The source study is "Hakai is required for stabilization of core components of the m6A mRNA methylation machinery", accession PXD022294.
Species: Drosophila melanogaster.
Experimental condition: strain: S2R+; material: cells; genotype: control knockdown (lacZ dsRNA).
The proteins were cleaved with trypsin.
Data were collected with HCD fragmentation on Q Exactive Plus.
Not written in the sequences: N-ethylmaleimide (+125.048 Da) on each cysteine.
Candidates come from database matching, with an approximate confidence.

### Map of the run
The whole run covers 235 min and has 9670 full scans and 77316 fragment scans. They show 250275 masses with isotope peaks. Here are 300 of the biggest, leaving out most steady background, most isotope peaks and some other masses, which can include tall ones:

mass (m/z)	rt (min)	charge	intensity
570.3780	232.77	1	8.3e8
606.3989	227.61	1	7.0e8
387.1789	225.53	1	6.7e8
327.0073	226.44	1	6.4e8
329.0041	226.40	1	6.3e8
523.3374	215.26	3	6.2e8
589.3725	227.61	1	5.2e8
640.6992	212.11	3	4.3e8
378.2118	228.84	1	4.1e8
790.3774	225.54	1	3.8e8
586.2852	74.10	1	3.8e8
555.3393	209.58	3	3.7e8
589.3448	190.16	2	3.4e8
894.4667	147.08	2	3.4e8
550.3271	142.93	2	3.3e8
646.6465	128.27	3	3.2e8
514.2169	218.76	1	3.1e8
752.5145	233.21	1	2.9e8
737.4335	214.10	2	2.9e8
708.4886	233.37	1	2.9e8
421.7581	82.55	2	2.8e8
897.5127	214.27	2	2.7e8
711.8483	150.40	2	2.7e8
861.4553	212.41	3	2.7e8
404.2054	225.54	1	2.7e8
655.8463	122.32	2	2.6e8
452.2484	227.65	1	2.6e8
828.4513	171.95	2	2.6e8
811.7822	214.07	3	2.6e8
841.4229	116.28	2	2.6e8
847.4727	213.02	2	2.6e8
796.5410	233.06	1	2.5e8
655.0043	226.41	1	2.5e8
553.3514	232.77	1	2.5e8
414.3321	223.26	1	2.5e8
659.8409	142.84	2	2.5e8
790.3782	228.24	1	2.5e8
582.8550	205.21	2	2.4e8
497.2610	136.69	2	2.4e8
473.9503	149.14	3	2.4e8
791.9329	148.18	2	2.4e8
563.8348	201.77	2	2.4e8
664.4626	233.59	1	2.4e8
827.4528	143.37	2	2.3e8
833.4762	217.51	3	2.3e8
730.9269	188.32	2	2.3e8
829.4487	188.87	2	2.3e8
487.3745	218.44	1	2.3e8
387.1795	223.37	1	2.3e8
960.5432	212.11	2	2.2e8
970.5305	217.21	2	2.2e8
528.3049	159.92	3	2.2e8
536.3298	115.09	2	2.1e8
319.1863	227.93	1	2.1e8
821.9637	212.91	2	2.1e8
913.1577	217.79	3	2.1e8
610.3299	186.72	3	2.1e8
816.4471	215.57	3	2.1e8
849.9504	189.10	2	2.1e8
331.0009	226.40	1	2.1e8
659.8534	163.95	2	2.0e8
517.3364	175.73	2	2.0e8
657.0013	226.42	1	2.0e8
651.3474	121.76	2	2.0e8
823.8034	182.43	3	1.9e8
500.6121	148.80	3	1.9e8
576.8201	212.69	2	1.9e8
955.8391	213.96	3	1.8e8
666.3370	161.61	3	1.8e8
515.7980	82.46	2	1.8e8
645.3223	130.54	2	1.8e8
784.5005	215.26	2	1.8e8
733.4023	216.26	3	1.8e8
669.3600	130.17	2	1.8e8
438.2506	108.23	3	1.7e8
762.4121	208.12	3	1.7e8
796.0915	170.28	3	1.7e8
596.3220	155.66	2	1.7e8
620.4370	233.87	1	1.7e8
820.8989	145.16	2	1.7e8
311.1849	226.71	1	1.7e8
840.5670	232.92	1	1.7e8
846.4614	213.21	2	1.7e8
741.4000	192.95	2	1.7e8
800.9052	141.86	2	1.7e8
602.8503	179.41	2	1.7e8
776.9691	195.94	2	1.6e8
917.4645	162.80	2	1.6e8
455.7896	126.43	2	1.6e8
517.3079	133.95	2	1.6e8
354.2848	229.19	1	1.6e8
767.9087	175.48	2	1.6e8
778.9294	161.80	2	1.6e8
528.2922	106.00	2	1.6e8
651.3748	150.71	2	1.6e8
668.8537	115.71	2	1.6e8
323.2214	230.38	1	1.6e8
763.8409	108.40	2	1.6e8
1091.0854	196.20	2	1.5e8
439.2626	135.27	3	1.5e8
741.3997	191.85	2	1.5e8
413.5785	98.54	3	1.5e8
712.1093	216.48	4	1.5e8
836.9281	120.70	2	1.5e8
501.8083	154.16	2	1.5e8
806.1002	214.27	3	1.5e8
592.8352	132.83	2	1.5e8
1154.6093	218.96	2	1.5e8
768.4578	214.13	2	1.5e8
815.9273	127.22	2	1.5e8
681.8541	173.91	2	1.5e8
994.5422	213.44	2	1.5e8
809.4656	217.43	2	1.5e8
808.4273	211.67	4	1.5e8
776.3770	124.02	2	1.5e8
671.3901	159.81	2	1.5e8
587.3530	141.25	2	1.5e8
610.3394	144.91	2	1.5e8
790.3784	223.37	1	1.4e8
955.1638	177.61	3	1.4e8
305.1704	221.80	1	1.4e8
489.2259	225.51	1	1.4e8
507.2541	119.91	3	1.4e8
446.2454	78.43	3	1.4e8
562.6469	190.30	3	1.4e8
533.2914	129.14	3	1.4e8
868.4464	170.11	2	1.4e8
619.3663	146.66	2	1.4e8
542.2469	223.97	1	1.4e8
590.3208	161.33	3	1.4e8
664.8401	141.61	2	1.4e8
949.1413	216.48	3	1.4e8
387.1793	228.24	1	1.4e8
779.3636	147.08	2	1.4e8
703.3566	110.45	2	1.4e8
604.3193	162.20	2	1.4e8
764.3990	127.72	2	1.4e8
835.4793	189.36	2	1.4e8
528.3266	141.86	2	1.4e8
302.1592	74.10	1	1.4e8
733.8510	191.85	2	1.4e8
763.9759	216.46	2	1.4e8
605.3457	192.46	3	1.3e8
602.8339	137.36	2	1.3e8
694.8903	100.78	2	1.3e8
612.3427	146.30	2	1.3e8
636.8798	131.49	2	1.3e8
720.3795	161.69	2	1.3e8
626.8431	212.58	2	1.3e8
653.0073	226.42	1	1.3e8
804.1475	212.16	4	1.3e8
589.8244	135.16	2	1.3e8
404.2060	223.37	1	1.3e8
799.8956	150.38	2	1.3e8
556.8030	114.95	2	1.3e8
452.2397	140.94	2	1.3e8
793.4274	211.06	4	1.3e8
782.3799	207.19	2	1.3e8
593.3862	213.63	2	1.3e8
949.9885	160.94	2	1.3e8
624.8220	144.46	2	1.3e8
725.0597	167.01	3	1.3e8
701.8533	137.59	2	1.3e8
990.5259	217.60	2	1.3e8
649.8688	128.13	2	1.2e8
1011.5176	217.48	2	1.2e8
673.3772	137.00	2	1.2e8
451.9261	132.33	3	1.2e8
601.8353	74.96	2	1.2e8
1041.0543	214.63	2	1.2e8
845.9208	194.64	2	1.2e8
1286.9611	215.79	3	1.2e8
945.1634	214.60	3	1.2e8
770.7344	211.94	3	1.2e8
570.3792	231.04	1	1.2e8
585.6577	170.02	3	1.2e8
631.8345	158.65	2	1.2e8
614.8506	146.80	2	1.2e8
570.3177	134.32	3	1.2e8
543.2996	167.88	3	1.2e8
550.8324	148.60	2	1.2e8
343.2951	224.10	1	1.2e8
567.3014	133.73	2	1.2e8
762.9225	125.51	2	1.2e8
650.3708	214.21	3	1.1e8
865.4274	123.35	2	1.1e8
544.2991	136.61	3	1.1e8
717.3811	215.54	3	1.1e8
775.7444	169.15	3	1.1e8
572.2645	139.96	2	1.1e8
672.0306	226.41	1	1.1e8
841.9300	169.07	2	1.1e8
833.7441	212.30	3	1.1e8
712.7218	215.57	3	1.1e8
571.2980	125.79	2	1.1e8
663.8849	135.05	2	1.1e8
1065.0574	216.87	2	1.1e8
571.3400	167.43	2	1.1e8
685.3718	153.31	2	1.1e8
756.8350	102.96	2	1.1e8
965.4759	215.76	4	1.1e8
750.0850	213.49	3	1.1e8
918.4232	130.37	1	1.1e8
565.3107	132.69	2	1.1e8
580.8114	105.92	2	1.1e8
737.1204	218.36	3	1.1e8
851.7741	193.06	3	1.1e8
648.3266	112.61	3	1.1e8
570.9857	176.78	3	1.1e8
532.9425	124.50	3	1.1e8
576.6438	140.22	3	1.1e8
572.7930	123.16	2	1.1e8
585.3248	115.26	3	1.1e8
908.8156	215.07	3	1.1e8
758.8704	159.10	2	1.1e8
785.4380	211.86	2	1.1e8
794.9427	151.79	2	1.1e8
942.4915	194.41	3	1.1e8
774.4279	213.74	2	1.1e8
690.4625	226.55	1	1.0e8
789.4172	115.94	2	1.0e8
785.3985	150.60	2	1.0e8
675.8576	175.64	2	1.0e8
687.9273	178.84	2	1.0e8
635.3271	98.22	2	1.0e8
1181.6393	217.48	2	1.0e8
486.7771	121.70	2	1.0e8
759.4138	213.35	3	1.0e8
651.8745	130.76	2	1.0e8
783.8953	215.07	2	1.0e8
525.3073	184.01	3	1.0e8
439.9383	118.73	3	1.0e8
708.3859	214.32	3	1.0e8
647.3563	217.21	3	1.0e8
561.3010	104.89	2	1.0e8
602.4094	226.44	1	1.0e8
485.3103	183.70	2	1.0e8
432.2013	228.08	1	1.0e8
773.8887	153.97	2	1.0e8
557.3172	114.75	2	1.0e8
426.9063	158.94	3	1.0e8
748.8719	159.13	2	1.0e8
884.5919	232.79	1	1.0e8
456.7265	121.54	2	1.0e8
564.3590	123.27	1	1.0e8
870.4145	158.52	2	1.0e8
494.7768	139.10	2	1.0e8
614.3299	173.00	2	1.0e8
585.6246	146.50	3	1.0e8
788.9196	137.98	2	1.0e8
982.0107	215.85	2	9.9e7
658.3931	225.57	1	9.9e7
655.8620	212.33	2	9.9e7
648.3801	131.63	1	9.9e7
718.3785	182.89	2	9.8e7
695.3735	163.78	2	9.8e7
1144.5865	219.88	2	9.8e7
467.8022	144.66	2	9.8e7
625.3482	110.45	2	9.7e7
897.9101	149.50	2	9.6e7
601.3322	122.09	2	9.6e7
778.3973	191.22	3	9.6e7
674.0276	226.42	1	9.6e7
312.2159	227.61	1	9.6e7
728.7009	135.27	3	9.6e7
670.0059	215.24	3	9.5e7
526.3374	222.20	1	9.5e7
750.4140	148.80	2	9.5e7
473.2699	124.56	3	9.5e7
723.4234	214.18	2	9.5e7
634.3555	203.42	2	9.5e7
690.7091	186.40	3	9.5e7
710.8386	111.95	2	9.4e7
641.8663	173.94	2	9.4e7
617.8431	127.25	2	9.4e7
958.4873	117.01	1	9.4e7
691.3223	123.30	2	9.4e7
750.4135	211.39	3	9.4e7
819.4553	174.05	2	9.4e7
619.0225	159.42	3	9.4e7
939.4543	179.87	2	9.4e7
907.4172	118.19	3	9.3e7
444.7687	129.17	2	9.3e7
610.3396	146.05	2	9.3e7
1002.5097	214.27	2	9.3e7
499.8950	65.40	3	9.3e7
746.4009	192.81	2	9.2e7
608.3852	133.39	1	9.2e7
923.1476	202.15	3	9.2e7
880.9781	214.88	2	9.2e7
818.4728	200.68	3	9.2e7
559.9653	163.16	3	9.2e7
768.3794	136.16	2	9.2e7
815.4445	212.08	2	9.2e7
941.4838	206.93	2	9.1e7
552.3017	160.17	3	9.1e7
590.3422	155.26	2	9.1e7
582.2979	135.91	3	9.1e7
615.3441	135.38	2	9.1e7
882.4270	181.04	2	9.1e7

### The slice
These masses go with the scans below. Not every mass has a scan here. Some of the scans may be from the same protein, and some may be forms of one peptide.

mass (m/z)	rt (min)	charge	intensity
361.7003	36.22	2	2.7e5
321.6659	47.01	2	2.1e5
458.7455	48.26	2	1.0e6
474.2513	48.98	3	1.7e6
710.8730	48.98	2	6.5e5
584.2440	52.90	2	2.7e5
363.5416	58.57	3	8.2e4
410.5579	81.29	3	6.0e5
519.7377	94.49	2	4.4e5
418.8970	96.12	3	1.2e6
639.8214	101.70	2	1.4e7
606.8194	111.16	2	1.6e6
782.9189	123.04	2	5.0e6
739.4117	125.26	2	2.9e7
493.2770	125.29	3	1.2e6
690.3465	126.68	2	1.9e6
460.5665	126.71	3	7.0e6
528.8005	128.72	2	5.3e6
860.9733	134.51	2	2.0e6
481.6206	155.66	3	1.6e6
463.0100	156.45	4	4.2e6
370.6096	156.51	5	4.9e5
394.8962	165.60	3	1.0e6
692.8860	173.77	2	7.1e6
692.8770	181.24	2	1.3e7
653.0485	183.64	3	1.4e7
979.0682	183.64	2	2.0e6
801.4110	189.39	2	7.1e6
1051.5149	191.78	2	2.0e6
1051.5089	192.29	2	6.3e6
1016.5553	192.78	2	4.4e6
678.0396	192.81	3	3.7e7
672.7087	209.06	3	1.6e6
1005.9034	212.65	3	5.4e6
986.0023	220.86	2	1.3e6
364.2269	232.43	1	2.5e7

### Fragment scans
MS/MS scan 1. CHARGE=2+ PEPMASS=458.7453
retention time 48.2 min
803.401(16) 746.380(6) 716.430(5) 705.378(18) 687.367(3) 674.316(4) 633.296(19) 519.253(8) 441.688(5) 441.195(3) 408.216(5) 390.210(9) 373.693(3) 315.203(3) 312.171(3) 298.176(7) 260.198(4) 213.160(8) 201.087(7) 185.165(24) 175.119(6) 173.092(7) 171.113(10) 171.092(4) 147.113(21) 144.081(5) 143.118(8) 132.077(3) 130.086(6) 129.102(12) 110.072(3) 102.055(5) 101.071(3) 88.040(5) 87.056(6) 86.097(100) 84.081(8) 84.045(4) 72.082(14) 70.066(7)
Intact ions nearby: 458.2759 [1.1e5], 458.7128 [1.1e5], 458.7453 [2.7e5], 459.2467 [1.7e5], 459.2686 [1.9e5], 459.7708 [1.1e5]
Fragment annotation:
E-H2O immonium 84.045
L/I immonium 86.097
N immonium 87.056
Q immonium 101.071
E immonium 102.055
a2 143.118
b2 171.113
y1 175.119
y6++ 373.693
y3 390.210
y4 519.253
y5 633.296
y6 746.380
y7 803.401
Best candidate: LGLNESQR
Assignment confidence: 99%
Protein: Lysophosphatidylcholine acyltransferase (LPCAT, Q0KHU5)

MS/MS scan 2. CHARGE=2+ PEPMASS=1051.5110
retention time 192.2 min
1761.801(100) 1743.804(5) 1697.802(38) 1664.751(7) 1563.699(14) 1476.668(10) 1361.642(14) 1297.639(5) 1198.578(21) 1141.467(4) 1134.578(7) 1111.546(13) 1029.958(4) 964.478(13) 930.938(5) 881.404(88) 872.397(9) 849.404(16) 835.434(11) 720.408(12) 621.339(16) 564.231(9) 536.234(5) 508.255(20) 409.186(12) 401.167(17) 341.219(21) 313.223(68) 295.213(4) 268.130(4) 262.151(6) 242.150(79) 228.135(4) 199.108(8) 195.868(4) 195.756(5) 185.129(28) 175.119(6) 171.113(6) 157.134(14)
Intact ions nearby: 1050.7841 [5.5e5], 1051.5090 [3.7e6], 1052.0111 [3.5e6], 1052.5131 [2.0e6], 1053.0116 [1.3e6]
Fragment annotation:
a2 157.134
internal LG 171.113
y1 175.119
b2 185.129
internal PT 199.108
b3 242.150
y2 262.151
a4 313.223
b4 341.219
internal PTSD 401.167
y3 409.186
y4 508.255
internal PTSDY 564.231
y5 621.339
y6 720.408
y7 835.434
y15-CH4SO++ 849.404
y15-H2O++ 872.397
y15++ 881.404
y16++ 930.938
y8 964.478
y9 1111.546
y10-CH4SO 1134.578
y10 1198.578
y11-CH4SO 1297.639
y11 1361.642
y12 1476.668
y13 1563.699
y14 1664.751
y15-CH4SO 1697.802
y15-H2O 1743.804
y15 1761.801
Best candidate: ALGVPTSDYSFEDVIVM[+15.9949]SR
Assignment confidence: 99%
Protein: Lysophosphatidylcholine acyltransferase (LPCAT, Q0KHU5)

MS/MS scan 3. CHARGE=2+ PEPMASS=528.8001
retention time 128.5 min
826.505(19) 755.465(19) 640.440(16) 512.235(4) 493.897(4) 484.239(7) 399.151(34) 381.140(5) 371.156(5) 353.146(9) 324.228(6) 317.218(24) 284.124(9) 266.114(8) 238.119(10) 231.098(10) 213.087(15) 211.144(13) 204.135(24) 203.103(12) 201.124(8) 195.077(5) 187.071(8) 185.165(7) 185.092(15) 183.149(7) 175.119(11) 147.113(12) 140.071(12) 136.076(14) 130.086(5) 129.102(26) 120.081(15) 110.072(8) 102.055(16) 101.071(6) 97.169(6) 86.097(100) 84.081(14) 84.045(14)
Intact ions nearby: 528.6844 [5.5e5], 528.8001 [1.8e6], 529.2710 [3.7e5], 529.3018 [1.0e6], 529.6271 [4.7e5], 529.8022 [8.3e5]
Fragment annotation:
E-H2O immonium 84.045
K-NH3 immonium 84.081
L/I immonium 86.097
a1 102.055
y1-H2O 129.102
y1-NH3 130.086
y1 147.113
internal IP-CO 183.149
internal AD 187.071
a2 203.103
y2 204.135
internal IP 211.144
b2-H2O 213.087
b2 231.098
b3-H2O 284.124
y3 317.218
internal IPL 324.228
b4-H2O 399.151
b5-H2O 512.235
y6 640.440
y7 755.465
y8 826.505
Best candidate: ETADIPLLGK
Assignment confidence: 99%
Protein: Lysophosphatidylcholine acyltransferase (LPCAT, Q0KHU5)

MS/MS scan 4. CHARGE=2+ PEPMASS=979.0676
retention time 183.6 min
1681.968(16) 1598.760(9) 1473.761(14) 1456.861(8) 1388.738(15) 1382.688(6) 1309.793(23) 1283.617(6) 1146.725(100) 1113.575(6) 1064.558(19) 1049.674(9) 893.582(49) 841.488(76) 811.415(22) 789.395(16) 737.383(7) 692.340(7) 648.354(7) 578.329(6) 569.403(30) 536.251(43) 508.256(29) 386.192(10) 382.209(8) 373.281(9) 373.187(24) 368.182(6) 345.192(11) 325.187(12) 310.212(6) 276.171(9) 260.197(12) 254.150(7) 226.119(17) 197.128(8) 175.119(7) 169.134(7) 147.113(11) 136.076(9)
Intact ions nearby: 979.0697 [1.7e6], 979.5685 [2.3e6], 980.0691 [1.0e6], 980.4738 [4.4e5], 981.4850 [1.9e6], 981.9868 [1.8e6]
Fragment annotation:
Y immonium 136.076
y1 147.113
internal VP-CO 169.134
internal VP 197.128
internal QP 226.119
internal PGV 254.150
y2 260.197
b2 276.171
internal PVL 310.212
internal PVQ 325.187
internal PGAF 373.187
y3 373.281
internal PGAFY 536.251
y5 569.403
internal PGVPVQ 578.329
b6 648.354
b7 811.415
y16++ 841.488
y8 893.582
y10 1049.674
b10 1064.558
y11 1146.725
y12 1309.793
b13 1388.738
y13 1456.861
y16 1681.968
Best candidate: FKPGAFYPGVPVQPVLLK
Assignment confidence: 99%
Protein: Lysophosphatidylcholine acyltransferase (LPCAT, Q0KHU5)

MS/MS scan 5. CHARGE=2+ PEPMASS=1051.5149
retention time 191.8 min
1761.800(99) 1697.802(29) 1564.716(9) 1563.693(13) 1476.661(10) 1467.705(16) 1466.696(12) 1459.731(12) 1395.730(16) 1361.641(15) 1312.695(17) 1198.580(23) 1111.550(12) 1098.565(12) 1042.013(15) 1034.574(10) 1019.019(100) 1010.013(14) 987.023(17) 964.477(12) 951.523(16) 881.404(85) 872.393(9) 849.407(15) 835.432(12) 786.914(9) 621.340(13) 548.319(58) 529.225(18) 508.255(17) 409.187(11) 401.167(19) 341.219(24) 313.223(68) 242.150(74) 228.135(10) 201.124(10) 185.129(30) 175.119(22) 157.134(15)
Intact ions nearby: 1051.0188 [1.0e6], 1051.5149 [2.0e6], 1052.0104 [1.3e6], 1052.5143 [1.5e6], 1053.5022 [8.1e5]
Same precursor as scan 2 and at about the same time. Shared peaks include that scan's y8, y9, y10, y11, y12, y13, y15 and y15++.
Fragment annotation:
a2 157.134
y1 175.119
b2 185.129
b3 242.150
a4 313.223
b4 341.219
internal PTSD 401.167
y3 409.187
y4 508.255
y5 621.340
y7 835.432
y15-CH4SO++ 849.407
y15-H2O++ 872.393
y15++ 881.404
y8 964.477
y9 1111.550
y10 1198.580
y11 1361.641
y12 1476.661
y13 1563.693
y15-CH4SO 1697.802
y15 1761.800
Best candidate: ALGVPTSDYSFEDVIVM[+15.9949]SR
Assignment confidence: 90%
Protein: Lysophosphatidylcholine acyltransferase (LPCAT, Q0KHU5)

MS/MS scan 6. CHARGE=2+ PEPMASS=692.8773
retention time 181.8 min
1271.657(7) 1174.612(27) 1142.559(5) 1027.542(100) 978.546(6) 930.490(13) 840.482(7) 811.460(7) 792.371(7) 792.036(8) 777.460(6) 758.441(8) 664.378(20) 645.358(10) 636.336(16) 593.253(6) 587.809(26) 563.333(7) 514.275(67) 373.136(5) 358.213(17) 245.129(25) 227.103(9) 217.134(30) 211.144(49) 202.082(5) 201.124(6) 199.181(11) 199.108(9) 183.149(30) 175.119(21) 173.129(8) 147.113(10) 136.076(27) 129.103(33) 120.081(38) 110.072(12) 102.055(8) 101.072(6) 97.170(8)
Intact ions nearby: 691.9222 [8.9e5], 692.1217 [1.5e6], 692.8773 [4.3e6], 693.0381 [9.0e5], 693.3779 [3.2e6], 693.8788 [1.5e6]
Fragment annotation:
E immonium 102.055
F immonium 120.081
y1 175.119
a2 183.149
b2 211.144
internal PF-CO 217.134
internal PF 245.129
b3 358.213
y9++ 514.275
y10++ 587.809
y11++ 636.336
y5 645.358
y6 758.441
y8 930.490
y9 1027.542
y10 1174.612
y11 1271.657
Best candidate: IPFPGDIVEIER
Assignment confidence: 99%
Protein: Lysophosphatidylcholine acyltransferase (LPCAT, Q0KHU5)

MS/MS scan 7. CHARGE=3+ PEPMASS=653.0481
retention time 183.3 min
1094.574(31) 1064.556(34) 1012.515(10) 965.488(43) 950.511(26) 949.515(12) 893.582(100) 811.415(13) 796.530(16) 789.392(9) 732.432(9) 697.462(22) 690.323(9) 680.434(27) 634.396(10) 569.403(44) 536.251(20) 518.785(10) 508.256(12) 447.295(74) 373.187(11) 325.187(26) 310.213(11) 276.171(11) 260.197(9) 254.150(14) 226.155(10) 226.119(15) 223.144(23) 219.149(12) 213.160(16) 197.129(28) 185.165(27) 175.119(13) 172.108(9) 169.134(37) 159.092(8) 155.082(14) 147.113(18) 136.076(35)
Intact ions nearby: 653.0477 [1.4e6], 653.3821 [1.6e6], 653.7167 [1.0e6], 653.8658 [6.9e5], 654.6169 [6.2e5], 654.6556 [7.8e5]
Same neutral mass as scan 4, at another charge and at about the same time. Shared peaks include that scan's b2, b7, b10, y1, y2, y5 and y8.
Fragment annotation:
Y immonium 136.076
y1 147.113
internal PG 155.082
internal VP-CO 169.134
internal VL-CO 185.165
internal VP 197.129
internal VL 213.160
internal QP 226.119
internal KP 226.155
internal PGV 254.150
y2 260.197
b2 276.171
internal PVL 310.213
internal PVQ 325.187
internal PGAF 373.187
y8++ 447.295
internal PGAFY 536.251
y5 569.403
internal PVQPVL 634.396
y6-NH3 680.434
y6 697.462
y7 796.530
b7 811.415
y8 893.582
b9 965.488
b10 1064.556
Best candidate: FKPGAFYPGVPVQPVLLK
Assignment confidence: 99%
Protein: Lysophosphatidylcholine acyltransferase (LPCAT, Q0KHU5)

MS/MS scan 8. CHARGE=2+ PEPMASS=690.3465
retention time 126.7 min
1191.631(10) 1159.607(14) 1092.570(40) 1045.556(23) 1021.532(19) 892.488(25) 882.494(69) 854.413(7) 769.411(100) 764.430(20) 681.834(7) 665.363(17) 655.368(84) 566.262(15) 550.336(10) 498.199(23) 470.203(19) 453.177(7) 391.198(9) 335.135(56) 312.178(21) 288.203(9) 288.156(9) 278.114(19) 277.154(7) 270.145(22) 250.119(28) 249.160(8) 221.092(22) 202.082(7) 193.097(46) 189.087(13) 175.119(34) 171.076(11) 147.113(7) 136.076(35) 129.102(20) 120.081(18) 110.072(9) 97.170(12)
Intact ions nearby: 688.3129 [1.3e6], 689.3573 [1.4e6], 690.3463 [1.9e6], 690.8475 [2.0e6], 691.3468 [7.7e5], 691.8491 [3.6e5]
Fragment annotation:
H immonium 110.072
F immonium 120.081
Y immonium 136.076
y1 175.119
a2 193.097
b2 221.092
internal YI-CO 249.160
internal YN-CO 250.119
internal YI 277.154
internal YN 278.114
y2 312.178
b3 335.135
internal NYI 391.198
a4 470.203
b4 498.199
y5 655.368
prec-NH3++ 681.834
y6 769.411
y7 882.494
y8 1045.556
y9 1159.607
Best candidate: GYNYINPFVHR
Assignment confidence: 99%
Protein: Lysophosphatidylcholine acyltransferase (LPCAT, Q0KHU5)
Looks chimeric with: STVAEQVDYVIR/2 at m/z 690.36, with b2 189.087, b3 288.156, y2 288.203, y4 550.336, y5 665.363, y6 764.430, y7 892.488, y8 1021.532, y9 1092.570, y10 1191.631

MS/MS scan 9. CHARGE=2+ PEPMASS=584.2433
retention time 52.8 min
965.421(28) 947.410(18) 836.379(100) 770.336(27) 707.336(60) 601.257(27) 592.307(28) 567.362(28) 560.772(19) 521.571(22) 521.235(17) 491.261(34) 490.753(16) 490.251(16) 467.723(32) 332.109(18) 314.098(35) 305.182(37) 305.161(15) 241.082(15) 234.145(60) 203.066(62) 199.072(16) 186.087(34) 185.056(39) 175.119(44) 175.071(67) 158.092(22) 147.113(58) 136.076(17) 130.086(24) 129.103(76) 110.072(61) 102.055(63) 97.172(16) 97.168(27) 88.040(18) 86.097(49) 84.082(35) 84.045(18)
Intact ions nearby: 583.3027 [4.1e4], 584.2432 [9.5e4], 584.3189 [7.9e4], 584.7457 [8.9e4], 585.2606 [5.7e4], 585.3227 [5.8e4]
Fragment annotation:
E-H2O immonium 84.045
K-NH3 immonium 84.082
a1 88.040
E immonium 102.055
y1-H2O 129.103
y1-NH3 130.086
y1 147.113
a2 175.071
b2-H2O 185.056
b2 203.066
y2 234.145
y3 305.182
b3-H2O 314.098
b3 332.109
y4 491.261
y5 592.307
y6 707.336
y7 836.379
y8-H2O 947.410
y8 965.421
Best candidate: DSEEDTWASK
Assignment confidence: 99%
Protein: Lysophosphatidylcholine acyltransferase (LPCAT, Q0KHU5)

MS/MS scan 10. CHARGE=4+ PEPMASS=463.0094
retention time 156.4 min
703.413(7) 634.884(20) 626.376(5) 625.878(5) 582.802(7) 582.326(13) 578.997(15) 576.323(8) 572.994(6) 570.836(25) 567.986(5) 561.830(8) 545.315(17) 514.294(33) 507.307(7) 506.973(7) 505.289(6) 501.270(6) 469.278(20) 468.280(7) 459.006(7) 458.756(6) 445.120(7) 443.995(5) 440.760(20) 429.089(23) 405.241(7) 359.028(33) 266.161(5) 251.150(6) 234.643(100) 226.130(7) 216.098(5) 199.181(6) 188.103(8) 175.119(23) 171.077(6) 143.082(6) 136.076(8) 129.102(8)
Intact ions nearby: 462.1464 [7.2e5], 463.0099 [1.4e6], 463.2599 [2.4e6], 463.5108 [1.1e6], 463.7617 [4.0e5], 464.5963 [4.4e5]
Fragment annotation:
y1 175.119
a2 188.103
b2 216.098
y3-NH3++ 226.130
y3++ 234.643
internal LH 251.150
internal HK 266.161
y6++ 405.241
y7++ 440.760
prec-NH3++++ 458.756
prec-NH3++++ isotope 459.006
y3 468.280
y11+++ 469.278
y8-H2O++ 505.289
y12+++ 506.973
y12+++ isotope 507.307
y8++ 514.294
y13+++ 545.315
y9-H2O++ 561.830
y9++ 570.836
y14+++ 578.997
y10-H2O++ 625.878
y10-NH3++ 626.376
y10++ 634.884
y11++ 703.413
Best candidate: NTDLHKLFALLDHRR
Assignment confidence: 99%
Protein: Lysophosphatidylcholine acyltransferase (LPCAT, Q0KHU5)

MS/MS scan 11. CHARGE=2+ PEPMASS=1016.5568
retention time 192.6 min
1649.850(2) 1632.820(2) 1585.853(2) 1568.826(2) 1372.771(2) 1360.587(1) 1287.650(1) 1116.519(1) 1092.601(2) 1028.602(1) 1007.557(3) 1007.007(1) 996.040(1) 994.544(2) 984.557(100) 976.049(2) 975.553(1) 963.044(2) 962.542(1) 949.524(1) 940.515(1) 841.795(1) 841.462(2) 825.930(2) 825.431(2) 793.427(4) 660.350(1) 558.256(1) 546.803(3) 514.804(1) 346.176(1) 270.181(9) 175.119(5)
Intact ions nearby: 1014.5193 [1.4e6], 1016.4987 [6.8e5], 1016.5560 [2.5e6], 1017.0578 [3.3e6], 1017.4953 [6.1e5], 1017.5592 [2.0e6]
Fragment annotation:
y1 175.119
b3 270.181
y8-CH4SO++ 514.804
y8++ 546.803
y5 660.350
y13-CH4SO++ 793.427
y13++ 825.431
y13++ isotope 825.930
b9 940.515
prec-CH4SO++ 984.557
prec-H2O++ 1007.557
y8-CH4SO 1028.602
y8 1092.601
y10-NH3 1287.650
b12 1372.771
y13-CH4SO 1585.853
y13-NH3 1632.820
y13 1649.850
Best candidate: GVLLPFTPDIYRPM[+15.9949]LQR
Assignment confidence: 90%
Protein: Alpha-aminoadipic semialdehyde synthase, mitochondrial (BEST:CK02318, Q6NP53)

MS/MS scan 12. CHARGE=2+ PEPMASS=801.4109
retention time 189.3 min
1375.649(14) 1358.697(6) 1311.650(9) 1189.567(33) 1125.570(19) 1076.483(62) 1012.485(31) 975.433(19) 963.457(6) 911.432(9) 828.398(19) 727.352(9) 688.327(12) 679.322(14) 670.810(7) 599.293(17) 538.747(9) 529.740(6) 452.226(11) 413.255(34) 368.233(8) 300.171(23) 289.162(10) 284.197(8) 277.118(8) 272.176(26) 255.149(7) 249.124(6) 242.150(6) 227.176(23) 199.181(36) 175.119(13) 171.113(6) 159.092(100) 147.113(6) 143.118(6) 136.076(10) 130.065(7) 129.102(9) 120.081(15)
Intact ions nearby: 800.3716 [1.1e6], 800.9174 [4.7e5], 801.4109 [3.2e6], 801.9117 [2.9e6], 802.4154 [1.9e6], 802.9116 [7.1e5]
Fragment annotation:
F immonium 120.081
Y immonium 136.076
W immonium 159.092
y1 175.119
a2 199.181
b2 227.176
internal LW-CO 272.176
y2 289.162
internal LW 300.171
b3 413.255
y3 452.226
y8-H2O++ 529.740
y8++ 538.747
y4 599.293
y10-H2O++ 679.322
y10++ 688.327
y5 727.352
y6 828.398
y7-CH4SO 911.432
y7 975.433
y8-CH4SO 1012.485
y8 1076.483
y9-CH4SO 1125.570
y9 1189.567
y10-CH4SO 1311.650
y10 1375.649
Best candidate: LLWLTM[+15.9949]TQFYNR
Assignment confidence: 99%
Protein: Lysophosphatidylcholine acyltransferase (LPCAT, Q0KHU5)

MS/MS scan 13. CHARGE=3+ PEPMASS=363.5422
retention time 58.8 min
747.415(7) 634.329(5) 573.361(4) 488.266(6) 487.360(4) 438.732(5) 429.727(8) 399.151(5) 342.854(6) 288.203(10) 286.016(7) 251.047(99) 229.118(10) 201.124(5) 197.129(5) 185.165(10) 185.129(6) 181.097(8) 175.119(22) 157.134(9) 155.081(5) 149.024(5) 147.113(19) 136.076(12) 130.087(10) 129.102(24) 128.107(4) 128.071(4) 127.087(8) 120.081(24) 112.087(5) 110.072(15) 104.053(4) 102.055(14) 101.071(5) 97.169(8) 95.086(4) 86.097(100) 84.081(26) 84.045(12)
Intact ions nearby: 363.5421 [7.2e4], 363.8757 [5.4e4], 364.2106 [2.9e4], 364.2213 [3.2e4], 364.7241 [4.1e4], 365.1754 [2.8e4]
Fragment annotation: none made
Best candidate: none found

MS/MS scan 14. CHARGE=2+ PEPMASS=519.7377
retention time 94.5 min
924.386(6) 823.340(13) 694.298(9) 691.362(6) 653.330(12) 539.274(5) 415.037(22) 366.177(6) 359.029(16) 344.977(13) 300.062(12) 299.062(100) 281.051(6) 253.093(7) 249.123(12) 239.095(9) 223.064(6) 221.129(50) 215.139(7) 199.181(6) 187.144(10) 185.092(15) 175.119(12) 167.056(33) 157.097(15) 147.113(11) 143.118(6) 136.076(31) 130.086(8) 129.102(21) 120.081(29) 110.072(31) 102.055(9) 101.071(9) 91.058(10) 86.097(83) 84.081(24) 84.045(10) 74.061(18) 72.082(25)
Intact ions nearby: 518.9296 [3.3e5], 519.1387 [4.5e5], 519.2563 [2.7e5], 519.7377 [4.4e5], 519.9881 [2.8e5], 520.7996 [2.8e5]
Fragment annotation:
E-H2O immonium 84.045
K-NH3 immonium 84.081
Q immonium 101.071
E immonium 102.055
Y immonium 136.076
y1 175.119
y4 694.298
y5 823.340
Best candidate: KSEQYCR
Assignment confidence: 75%
Could also be: other, 25%
Protein: LD02690p (Dmel\CG8155, Q5BI03), if the peptide is right

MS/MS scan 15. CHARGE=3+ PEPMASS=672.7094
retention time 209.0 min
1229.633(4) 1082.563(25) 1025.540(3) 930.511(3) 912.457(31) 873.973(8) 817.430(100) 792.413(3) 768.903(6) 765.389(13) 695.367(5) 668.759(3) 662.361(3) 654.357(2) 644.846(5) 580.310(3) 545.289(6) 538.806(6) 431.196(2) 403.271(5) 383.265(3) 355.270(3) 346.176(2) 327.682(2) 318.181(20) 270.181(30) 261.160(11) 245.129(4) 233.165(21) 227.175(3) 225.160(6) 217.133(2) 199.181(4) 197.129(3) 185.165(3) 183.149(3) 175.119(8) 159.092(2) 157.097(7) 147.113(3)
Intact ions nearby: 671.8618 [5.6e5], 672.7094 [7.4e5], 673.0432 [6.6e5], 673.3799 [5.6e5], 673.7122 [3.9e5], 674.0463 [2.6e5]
Compared with scan 11, the neutral mass is about 15.99 Da lighter. The peaks in common include that scan's b3 and y1. Shifted by that mass, divided by the ion's charge: scan 11's y8++ to 538.806, y13++ to 817.430.
Fragment annotation:
b2 157.097
y1 175.119
internal LL-CO 199.181
internal PF-CO 217.133
internal LL 227.175
internal PF 245.129
b3 270.181
internal PFT 346.176
a4 355.270
b4 383.265
y8++ 538.806
y10++ 644.846
y11++ 695.367
y12++ 768.903
b14-NH3++ 792.413
y13++ 817.430
y14++ 873.973
y15++ 930.511
Best candidate: GVLLPFTPDIYRPMLQR
Assignment confidence: 99%
Protein: Alpha-aminoadipic semialdehyde synthase, mitochondrial (BEST:CK02318, Q6NP53)
Looks chimeric with: IFGIFGQYLER/2 at m/z 671.86, with b2 261.160, b3 318.181, y4 580.310, y6 765.389, y7 912.457, y8 1025.540, y9 1082.563, y10 1229.633

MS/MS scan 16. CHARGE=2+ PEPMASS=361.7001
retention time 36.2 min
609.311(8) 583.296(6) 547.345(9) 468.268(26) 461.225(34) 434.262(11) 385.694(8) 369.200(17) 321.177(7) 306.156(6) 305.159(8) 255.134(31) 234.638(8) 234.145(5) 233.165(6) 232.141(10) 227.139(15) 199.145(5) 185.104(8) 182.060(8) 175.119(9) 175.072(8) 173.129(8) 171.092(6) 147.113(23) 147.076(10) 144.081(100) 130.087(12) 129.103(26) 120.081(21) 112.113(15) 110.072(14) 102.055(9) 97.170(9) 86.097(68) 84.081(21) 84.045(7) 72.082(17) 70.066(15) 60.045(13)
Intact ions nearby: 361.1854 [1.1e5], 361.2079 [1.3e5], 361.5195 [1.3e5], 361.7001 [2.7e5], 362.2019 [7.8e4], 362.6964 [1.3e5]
Fragment annotation: none made
Best candidate: no peptide assigned

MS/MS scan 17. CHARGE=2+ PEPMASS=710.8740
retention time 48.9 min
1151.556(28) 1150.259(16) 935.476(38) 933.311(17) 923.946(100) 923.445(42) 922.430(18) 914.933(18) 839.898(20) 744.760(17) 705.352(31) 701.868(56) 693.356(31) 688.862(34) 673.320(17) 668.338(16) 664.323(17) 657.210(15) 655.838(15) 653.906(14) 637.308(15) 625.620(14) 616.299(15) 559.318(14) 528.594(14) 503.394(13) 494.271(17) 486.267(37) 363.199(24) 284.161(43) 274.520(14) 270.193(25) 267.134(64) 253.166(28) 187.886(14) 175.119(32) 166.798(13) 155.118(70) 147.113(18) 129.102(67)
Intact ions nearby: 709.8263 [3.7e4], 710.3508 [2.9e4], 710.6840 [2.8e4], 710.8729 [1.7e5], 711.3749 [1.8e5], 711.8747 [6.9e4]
Fragment annotation:
y1 175.119
b2-NH3 253.166
b2 270.193
y3 363.199
b4 486.267
y6 664.323
prec-H2O++ 701.868
y9 935.476
y11 1151.556
Best candidate: LRSEGLTATETSR
Assignment confidence: 90%
Protein: Alpha-aminoadipic semialdehyde synthase, mitochondrial (BEST:CK02318, Q6NP53)

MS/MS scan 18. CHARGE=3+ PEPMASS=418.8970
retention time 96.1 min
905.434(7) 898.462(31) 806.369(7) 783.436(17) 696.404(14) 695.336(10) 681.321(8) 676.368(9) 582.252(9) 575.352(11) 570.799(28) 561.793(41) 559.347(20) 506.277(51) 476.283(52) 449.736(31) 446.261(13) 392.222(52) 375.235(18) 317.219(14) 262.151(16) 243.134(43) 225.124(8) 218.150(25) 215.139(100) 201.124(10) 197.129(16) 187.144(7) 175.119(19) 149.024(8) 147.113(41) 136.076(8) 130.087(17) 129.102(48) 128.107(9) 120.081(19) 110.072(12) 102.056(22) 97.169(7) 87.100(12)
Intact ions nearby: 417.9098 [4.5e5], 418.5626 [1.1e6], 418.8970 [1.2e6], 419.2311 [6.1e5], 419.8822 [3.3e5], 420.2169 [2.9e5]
Fragment annotation:
E immonium 102.056
H immonium 110.072
y1-H2O 129.102
y1-NH3 130.087
y1 147.113
y2-NH3 201.124
a2 215.139
y2 218.150
b2-H2O 225.124
b2 243.134
y3 317.219
y7++ 392.222
y4 446.261
y8++ 449.736
y9++ 506.277
y5 559.347
y10-H2O++ 561.793
y10++ 570.799
b6 695.336
y6 696.404
y7 783.436
y8 898.462
Best candidate: IEIDSHIEVAK with an M+1 precursor
Assignment confidence: 99%
Protein: Lysophosphatidylcholine acyltransferase (LPCAT, Q0KHU5)

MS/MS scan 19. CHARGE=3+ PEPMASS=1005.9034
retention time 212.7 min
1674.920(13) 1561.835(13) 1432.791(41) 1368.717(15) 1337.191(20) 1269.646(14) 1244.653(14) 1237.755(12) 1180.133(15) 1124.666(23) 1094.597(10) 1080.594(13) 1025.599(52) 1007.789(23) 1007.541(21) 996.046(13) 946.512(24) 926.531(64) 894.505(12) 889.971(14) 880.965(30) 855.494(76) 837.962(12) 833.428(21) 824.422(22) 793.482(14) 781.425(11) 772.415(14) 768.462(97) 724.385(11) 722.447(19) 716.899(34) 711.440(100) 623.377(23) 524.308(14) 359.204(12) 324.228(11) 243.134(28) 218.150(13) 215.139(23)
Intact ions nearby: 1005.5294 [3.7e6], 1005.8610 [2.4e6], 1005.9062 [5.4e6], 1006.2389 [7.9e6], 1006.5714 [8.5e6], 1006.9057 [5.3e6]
Fragment annotation:
y2 218.150
internal PIL 324.228
b5 524.308
b6 623.377
y7 711.440
b7 722.447
y8 768.462
b8 793.482
b16-H2O++ 824.422
b16++ 833.428
y9 855.494
b17-H2O++ 880.965
b17++ 889.971
y10 926.531
b18++ 946.512
b19++ 996.046
y11 1025.599
y12 1124.666
y13 1237.755
Best candidate: EAPILVVAPHSSYVDSILVVASGPPSIVAK
Assignment confidence: 85%
Could also be: other, 15%
Protein: Lysophosphatidylcholine acyltransferase (LPCAT, Q0KHU5)

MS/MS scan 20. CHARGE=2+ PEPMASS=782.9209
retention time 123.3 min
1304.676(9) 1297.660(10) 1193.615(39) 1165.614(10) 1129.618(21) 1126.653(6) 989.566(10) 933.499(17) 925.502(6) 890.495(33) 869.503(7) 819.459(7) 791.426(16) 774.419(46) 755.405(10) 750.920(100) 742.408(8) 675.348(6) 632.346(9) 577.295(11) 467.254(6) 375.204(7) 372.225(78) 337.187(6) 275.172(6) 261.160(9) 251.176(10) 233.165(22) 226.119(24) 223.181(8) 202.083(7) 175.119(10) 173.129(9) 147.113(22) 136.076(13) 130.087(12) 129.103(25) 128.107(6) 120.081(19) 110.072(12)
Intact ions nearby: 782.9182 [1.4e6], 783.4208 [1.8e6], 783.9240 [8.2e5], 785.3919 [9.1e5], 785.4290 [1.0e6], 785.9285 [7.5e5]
Fragment annotation:
F immonium 120.081
y1-H2O 129.103
y1-NH3 130.087
y1 147.113
a2 233.165
b2 261.160
b3 375.204
y6 577.295
b6 675.348
b7 774.419
y8 791.426
y9 890.495
y10 989.566
y13 1304.676
Best candidate: FINSNVVTIANSASK
Assignment confidence: 98%
Protein: Cullin homolog 1 (Cul1, Q24311)
Looks chimeric with: RALFALM[+15.9949]NPYPQK/2 at m/z 782.92, with y2 275.172, y3 372.225, y5 632.346, b7 819.459, b8 933.499, b10 1193.615

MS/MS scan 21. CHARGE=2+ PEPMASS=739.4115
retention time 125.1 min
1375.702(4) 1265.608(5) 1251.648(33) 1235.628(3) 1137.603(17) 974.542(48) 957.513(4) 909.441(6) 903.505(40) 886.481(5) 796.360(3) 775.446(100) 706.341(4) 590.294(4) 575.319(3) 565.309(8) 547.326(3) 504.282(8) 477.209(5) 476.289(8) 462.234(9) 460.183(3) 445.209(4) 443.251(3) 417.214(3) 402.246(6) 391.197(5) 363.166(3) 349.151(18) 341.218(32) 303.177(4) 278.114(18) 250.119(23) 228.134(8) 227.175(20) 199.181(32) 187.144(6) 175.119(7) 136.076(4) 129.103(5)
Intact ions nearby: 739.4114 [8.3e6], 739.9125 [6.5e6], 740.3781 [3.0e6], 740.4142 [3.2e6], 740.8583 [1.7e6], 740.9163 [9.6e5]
Fragment annotation:
Y immonium 136.076
y1 175.119
a2 199.181
b2 227.175
internal IN 228.134
internal NY-CO 250.119
internal NY 278.114
y2 303.177
b3 341.218
internal NYA 349.151
internal YAQ 363.166
internal INY 391.197
y3 402.246
internal INYA 462.234
a4 476.289
internal NYAQ 477.209
b4 504.282
a5 547.326
y4 565.309
b5 575.319
y6 775.446
y7-NH3 886.481
y7 903.505
y8-NH3 957.513
y8 974.542
y9 1137.603
y10 1251.648
Best candidate: IINYAQPIYVQR
Assignment confidence: 99%
Protein: Lysophosphatidylcholine acyltransferase (LPCAT, Q0KHU5)

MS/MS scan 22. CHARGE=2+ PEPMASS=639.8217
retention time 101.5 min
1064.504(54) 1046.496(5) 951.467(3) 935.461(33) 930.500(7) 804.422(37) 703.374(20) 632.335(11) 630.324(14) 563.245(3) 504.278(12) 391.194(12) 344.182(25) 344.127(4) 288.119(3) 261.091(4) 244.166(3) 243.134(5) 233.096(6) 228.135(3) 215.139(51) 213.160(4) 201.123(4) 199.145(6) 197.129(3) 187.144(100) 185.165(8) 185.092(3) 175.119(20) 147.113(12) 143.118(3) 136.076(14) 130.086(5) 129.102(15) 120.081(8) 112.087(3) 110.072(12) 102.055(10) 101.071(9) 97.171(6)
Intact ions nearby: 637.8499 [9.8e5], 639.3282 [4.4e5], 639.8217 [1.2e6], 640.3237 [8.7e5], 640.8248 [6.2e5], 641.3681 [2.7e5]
Fragment annotation: none made
Best candidate: not identified

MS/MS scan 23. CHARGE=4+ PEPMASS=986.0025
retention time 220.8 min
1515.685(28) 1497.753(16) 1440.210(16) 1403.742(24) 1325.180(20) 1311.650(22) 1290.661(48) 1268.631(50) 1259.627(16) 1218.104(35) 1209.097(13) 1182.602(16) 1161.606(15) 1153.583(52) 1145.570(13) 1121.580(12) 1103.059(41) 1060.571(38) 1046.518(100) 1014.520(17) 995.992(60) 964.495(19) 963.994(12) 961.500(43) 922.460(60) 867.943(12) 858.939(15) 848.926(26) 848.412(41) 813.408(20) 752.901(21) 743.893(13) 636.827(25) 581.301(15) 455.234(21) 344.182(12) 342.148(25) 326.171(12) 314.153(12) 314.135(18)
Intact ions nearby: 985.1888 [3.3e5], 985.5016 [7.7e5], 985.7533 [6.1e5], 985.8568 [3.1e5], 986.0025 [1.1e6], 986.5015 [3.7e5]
Fragment annotation: none made
Best candidate: unidentified

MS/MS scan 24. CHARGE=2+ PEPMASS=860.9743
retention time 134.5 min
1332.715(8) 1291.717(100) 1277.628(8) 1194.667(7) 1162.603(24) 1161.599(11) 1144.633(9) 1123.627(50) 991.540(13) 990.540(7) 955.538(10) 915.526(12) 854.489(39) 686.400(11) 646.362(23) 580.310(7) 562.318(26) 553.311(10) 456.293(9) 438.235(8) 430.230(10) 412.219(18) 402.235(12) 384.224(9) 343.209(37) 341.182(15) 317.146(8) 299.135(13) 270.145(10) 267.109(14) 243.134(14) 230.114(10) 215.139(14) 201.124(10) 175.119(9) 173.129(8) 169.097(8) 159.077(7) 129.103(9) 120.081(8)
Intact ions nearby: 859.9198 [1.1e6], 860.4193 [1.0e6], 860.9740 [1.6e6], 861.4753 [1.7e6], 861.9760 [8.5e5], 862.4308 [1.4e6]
Fragment annotation:
F immonium 120.081
internal TG 159.077
internal AP 169.097
a2 173.129
y1 175.119
b2 201.124
internal IT 215.139
internal TGA 230.114
internal PAT 270.145
b4-H2O 341.182
y3 343.209
a5 402.235
b5-H2O 412.219
b5 430.230
internal PAPAT 438.235
y11-H2O++ 553.311
y11++ 562.318
b7-H2O 580.310
y13++ 646.362
y6 686.400
y8 854.489
y9 955.538
y11 1123.627
y12 1194.667
y13 1291.717
Best candidate: SITGAPAPATPAPFVPAR
Assignment confidence: 99%
Protein: LD02690p (Dmel\CG8155, Q5BI03)

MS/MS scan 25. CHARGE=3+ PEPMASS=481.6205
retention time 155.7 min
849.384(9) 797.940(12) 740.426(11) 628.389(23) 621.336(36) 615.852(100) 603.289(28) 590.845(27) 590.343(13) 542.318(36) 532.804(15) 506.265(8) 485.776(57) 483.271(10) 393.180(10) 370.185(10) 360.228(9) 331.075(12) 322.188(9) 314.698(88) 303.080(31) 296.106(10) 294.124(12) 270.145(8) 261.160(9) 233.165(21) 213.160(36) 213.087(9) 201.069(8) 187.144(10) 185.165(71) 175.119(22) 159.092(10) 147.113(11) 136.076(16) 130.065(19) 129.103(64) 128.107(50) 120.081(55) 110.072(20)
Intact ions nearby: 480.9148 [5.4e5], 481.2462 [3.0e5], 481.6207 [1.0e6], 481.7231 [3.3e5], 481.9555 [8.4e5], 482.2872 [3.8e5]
Fragment annotation:
F immonium 120.081
y1 175.119
a2 185.165
internal DP 213.087
b2 213.160
internal IF-CO 233.165
internal IF 261.160
y5++ 314.698
b3 360.228
y9++ 485.776
y10++ 542.318
y11++ 615.852
y5 628.389
Best candidate: VIFLGGIDPSLRR
Assignment confidence: 90%
Protein: LD02690p (Dmel\CG8155, Q5BI03)

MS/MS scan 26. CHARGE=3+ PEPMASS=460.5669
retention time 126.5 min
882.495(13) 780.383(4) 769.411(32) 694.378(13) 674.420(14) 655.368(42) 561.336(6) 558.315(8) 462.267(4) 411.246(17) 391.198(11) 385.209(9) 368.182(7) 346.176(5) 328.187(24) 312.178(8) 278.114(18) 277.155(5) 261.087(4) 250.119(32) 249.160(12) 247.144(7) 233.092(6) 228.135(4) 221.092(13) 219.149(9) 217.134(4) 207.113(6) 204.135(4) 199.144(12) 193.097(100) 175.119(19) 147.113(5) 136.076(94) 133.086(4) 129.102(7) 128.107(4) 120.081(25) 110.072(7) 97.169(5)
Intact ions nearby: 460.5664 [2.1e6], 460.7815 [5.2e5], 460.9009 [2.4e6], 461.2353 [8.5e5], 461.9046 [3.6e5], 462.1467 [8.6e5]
Same neutral mass as scan 8, in a different charge state and at about the same time. Recurring here: scan 8's b2, y1, y2, y5, y6 and y7.
Fragment annotation:
H immonium 110.072
F immonium 120.081
Y immonium 136.076
y1 175.119
a2 193.097
internal FV-CO 219.149
b2 221.092
internal IN 228.135
internal FV 247.144
internal YI-CO 249.160
internal YN-CO 250.119
internal YI 277.155
internal YN 278.114
y2 312.178
y5++ 328.187
y6++ 385.209
internal NYI 391.198
y3 411.246
y4 558.315
y5 655.368
y6 769.411
y7 882.495
Best candidate: GYNYINPFVHR
Assignment confidence: 99%
Protein: Lysophosphatidylcholine acyltransferase (LPCAT, Q0KHU5)

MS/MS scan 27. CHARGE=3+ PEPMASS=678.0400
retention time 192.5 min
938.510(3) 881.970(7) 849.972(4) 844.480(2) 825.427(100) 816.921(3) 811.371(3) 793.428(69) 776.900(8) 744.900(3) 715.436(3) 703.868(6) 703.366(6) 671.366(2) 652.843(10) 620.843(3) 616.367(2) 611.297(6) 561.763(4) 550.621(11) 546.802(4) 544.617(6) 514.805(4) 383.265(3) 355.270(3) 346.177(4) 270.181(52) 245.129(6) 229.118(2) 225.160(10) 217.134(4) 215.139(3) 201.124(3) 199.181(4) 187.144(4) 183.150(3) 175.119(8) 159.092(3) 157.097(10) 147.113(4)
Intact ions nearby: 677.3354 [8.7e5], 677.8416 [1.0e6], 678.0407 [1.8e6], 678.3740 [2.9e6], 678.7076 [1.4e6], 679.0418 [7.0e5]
The same neutral mass as scan 11, in a different charge state and at about the same time. Shared peaks include that scan's b3, y1, y8++ and y13++.
Fragment annotation:
b2 157.097
y1 175.119
internal DI-CO 201.124
internal PF-CO 217.134
internal DI 229.118
internal PF 245.129
b3 270.181
internal PFT 346.177
a4 355.270
b4 383.265
y8-CH4SO++ 514.805
y8++ 546.802
y10-CH4SO++ 620.843
y10++ 652.843
y11-CH4SO++ 671.366
y11++ 703.366
y11++ isotope 703.868
y12-CH4SO++ 744.900
y12++ 776.900
y13-CH4SO++ 793.428
y13-NH3++ 816.921
y13++ 825.427
y14-CH4SO++ 849.972
y14++ 881.970
y15++ 938.510
Best candidate: GVLLPFTPDIYRPM[+15.9949]LQR
Assignment confidence: 99%
Protein: Alpha-aminoadipic semialdehyde synthase, mitochondrial (BEST:CK02318, Q6NP53)

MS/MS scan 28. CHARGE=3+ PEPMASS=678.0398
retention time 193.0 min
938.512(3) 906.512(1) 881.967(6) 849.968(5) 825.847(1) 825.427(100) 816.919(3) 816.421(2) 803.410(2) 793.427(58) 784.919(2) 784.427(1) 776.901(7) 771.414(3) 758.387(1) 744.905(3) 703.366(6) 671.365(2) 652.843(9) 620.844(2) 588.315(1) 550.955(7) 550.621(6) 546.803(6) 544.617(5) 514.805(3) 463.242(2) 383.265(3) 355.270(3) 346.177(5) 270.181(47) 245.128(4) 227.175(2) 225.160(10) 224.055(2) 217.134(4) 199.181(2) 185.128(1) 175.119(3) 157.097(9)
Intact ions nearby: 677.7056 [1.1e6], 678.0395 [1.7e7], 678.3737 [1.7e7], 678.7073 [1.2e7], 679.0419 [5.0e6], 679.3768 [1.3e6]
The same precursor as scan 27 and at about the same time. Shared peaks include that scan's y1, y8++, y10++, y11++, y12++, y13++, y14++ and y15++.
Fragment annotation:
b2 157.097
y1 175.119
internal LL-CO 199.181
internal PF-CO 217.134
internal LL 227.175
internal PF 245.128
b3 270.181
internal PFT 346.177
a4 355.270
b4 383.265
y8-CH4SO++ 514.805
y8++ 546.803
y14+++ 588.315
y10-CH4SO++ 620.844
y10++ 652.843
y11-CH4SO++ 671.365
y11++ 703.366
y12-CH4SO++ 744.905
y12++ 776.901
y13-CH4SO++ 793.427
y13-H2O++ 816.421
y13-NH3++ 816.919
y13++ 825.427
y14-CH4SO++ 849.968
y14++ 881.967
y15-CH4SO++ 906.512
y15++ 938.512
Best candidate: GVLLPFTPDIYRPM[+15.9949]LQR
Assignment confidence: 99%
Protein: Alpha-aminoadipic semialdehyde synthase, mitochondrial (BEST:CK02318, Q6NP53)

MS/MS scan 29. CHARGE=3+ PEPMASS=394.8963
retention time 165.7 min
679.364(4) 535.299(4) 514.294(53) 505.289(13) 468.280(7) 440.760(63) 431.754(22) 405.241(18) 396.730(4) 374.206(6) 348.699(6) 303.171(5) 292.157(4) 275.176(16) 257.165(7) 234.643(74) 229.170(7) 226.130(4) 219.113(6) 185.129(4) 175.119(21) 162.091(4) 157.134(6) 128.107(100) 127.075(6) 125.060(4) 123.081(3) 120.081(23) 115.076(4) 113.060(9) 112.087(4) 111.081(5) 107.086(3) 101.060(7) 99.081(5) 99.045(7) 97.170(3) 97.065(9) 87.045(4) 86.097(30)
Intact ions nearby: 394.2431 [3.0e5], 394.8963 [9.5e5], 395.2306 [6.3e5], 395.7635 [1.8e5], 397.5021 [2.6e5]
Relative to scan 10, the neutral mass is about 666.34 Da lighter. Shared peaks include scan 10's y1, y3, y3++, y6++, y7++ and y8++.
Fragment annotation:
L/I immonium 86.097
R-NH3 immonium 112.087
F immonium 120.081
a1 128.107
internal AL-CO 157.134
y1 175.119
internal AL 185.129
internal FA 219.113
y3-NH3++ 226.130
y3++ 234.643
a2 275.176
y4++ 292.157
b2 303.171
y5++ 348.699
b3 374.206
y6-NH3++ 396.730
y6++ 405.241
y7-H2O++ 431.754
y7++ 440.760
y3 468.280
y8-H2O++ 505.289
y8++ 514.294
y5-NH3 679.364
Best candidate: [+42.0106]-LFALLDHRR
Assignment confidence: 90%
Protein: Lysophosphatidylcholine acyltransferase (LPCAT, Q0KHU5)

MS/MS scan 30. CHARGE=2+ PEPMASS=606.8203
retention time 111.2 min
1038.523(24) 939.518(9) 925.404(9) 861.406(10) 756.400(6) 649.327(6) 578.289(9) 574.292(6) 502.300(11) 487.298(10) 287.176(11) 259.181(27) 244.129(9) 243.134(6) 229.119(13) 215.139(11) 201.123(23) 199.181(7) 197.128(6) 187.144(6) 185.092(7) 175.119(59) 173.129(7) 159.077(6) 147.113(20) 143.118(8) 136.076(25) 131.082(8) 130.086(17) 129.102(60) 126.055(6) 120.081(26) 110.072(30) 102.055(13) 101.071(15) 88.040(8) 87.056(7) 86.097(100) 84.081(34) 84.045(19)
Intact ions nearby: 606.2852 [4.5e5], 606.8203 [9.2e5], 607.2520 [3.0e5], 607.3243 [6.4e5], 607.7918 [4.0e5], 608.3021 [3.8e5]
Fragment annotation:
a1 84.045
L/I immonium 86.097
N immonium 87.056
D immonium 88.040
Q immonium 101.071
y1 175.119
y4 502.300
y6-NH3 756.400
b9 1038.523
Best candidate: [-17.0265]-QNTIRDIVDR
Assignment confidence: 60%
Could also be: other, 40%
Protein: Lysophosphatidylcholine acyltransferase (LPCAT, Q0KHU5), if the peptide is right

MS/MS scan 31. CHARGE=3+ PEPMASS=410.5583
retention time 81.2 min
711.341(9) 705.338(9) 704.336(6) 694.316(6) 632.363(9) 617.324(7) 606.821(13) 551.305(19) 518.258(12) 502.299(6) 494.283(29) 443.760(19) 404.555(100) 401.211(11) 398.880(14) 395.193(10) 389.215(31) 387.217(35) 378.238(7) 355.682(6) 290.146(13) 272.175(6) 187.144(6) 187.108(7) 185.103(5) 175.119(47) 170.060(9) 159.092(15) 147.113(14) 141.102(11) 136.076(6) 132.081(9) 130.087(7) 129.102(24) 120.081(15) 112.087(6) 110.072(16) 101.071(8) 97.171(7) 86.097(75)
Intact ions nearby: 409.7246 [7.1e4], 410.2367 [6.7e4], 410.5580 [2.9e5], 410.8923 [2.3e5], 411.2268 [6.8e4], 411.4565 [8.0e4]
Fragment annotation:
L/I immonium 86.097
a1 101.071
R-NH3 immonium 112.087
y1 175.119
y2 290.146
b6-H2O++ 355.682
y6++ 387.217
y3 389.215
prec-H2O+++ 404.555
y7++ 443.760
y8++ 494.283
y4 502.299
y9++ 551.305
y5 617.324
b6-NH3 711.341
Best candidate: QNTIRDIVDR
Assignment confidence: 99%
Protein: Lysophosphatidylcholine acyltransferase (LPCAT, Q0KHU5)

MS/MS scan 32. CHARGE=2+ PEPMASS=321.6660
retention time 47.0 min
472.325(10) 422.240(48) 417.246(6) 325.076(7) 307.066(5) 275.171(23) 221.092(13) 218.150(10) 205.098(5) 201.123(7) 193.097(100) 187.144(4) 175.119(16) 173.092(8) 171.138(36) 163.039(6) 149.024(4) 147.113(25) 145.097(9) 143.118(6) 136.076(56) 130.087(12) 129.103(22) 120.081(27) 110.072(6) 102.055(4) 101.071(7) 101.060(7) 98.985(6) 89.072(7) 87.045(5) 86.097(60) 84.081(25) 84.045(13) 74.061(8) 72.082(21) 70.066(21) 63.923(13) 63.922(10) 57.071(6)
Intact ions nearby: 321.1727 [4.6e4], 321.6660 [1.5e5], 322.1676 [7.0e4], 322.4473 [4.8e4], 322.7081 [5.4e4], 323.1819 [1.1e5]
Fragment annotation: none made
Best candidate: no reliable match

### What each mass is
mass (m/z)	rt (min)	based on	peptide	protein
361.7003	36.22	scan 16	no label	-
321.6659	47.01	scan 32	no label	-
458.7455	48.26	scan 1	LGLNESQR	LPCAT
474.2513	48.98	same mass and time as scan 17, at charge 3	LRSEGLTATETSR	Alpha-aminoadipic semialdehyde synthase, mitochondrial (Q6NP53)
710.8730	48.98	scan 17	LRSEGLTATETSR	Alpha-aminoadipic semialdehyde synthase, mitochondrial (Q6NP53)
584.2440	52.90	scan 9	DSEEDTWASK	LPCAT
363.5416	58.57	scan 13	no label	-
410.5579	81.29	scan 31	QNTIRDIVDR	LPCAT
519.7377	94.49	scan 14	KSEQYCR (uncertain)	LD02690p (Q5BI03), if the peptide is right
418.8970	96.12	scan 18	IEIDSHIEVAK with an M+1 precursor	LPCAT
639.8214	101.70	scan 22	no label	-
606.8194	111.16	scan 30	[-17.0265]-QNTIRDIVDR (uncertain)	LPCAT, if the peptide is right
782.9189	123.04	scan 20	FINSNVVTIANSASK	Cul1
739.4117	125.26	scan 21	IINYAQPIYVQR	LPCAT
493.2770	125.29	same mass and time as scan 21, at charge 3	IINYAQPIYVQR	LPCAT
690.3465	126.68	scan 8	GYNYINPFVHR	LPCAT
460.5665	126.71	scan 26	GYNYINPFVHR	LPCAT
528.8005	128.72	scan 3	ETADIPLLGK	LPCAT
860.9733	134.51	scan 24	SITGAPAPATPAPFVPAR	LD02690p (Q5BI03)
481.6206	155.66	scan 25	VIFLGGIDPSLRR	LD02690p (Q5BI03)
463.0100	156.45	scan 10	NTDLHKLFALLDHRR	LPCAT
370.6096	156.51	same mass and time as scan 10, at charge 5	NTDLHKLFALLDHRR	LPCAT
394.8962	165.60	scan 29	[+42.0106]-LFALLDHRR	LPCAT
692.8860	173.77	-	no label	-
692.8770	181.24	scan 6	IPFPGDIVEIER	LPCAT
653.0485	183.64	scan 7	FKPGAFYPGVPVQPVLLK	LPCAT
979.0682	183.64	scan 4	FKPGAFYPGVPVQPVLLK	LPCAT
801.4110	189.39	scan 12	LLWLTM[+15.9949]TQFYNR	LPCAT
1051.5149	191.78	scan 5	ALGVPTSDYSFEDVIVM[+15.9949]SR	LPCAT
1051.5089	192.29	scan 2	ALGVPTSDYSFEDVIVM[+15.9949]SR	LPCAT
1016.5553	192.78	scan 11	GVLLPFTPDIYRPM[+15.9949]LQR	Alpha-aminoadipic semialdehyde synthase, mitochondrial (Q6NP53)
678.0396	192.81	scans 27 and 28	GVLLPFTPDIYRPM[+15.9949]LQR	Alpha-aminoadipic semialdehyde synthase, mitochondrial (Q6NP53)
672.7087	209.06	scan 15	GVLLPFTPDIYRPMLQR	Alpha-aminoadipic semialdehyde synthase, mitochondrial (Q6NP53)
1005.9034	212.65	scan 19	EAPILVVAPHSSYVDSILVVASGPPSIVAK	LPCAT
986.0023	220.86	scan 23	no label	-
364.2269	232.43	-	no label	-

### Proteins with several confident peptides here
- Scans 1, 2, 3, 4, 5, 6, 7, 8, 9, 10, 12, 18, 19, 21, 26, 29 and 31: 14 peptides of Lysophosphatidylcholine acyltransferase (LPCAT, Q0KHU5). These scans cover residues 36-67, 149-178, 180-201, 208-217, 244-261, 281-292, 325-343, 349-360, 365-372 and 404-418 of its 533 residues. Scan 30 may belong here too.
- Scans 11, 15, 17, 27 and 28: 2 peptides of Alpha-aminoadipic semialdehyde synthase, mitochondrial (BEST:CK02318, Q6NP53). These scans cover residues 932-961 of its 964 residues.
- Scans 24 and 25: 2 peptides of LD02690p (Dmel\CG8155, Q5BI03). These scans cover residues 122-139 and 221-233 of its 1098 residues. Scan 14 may belong here too.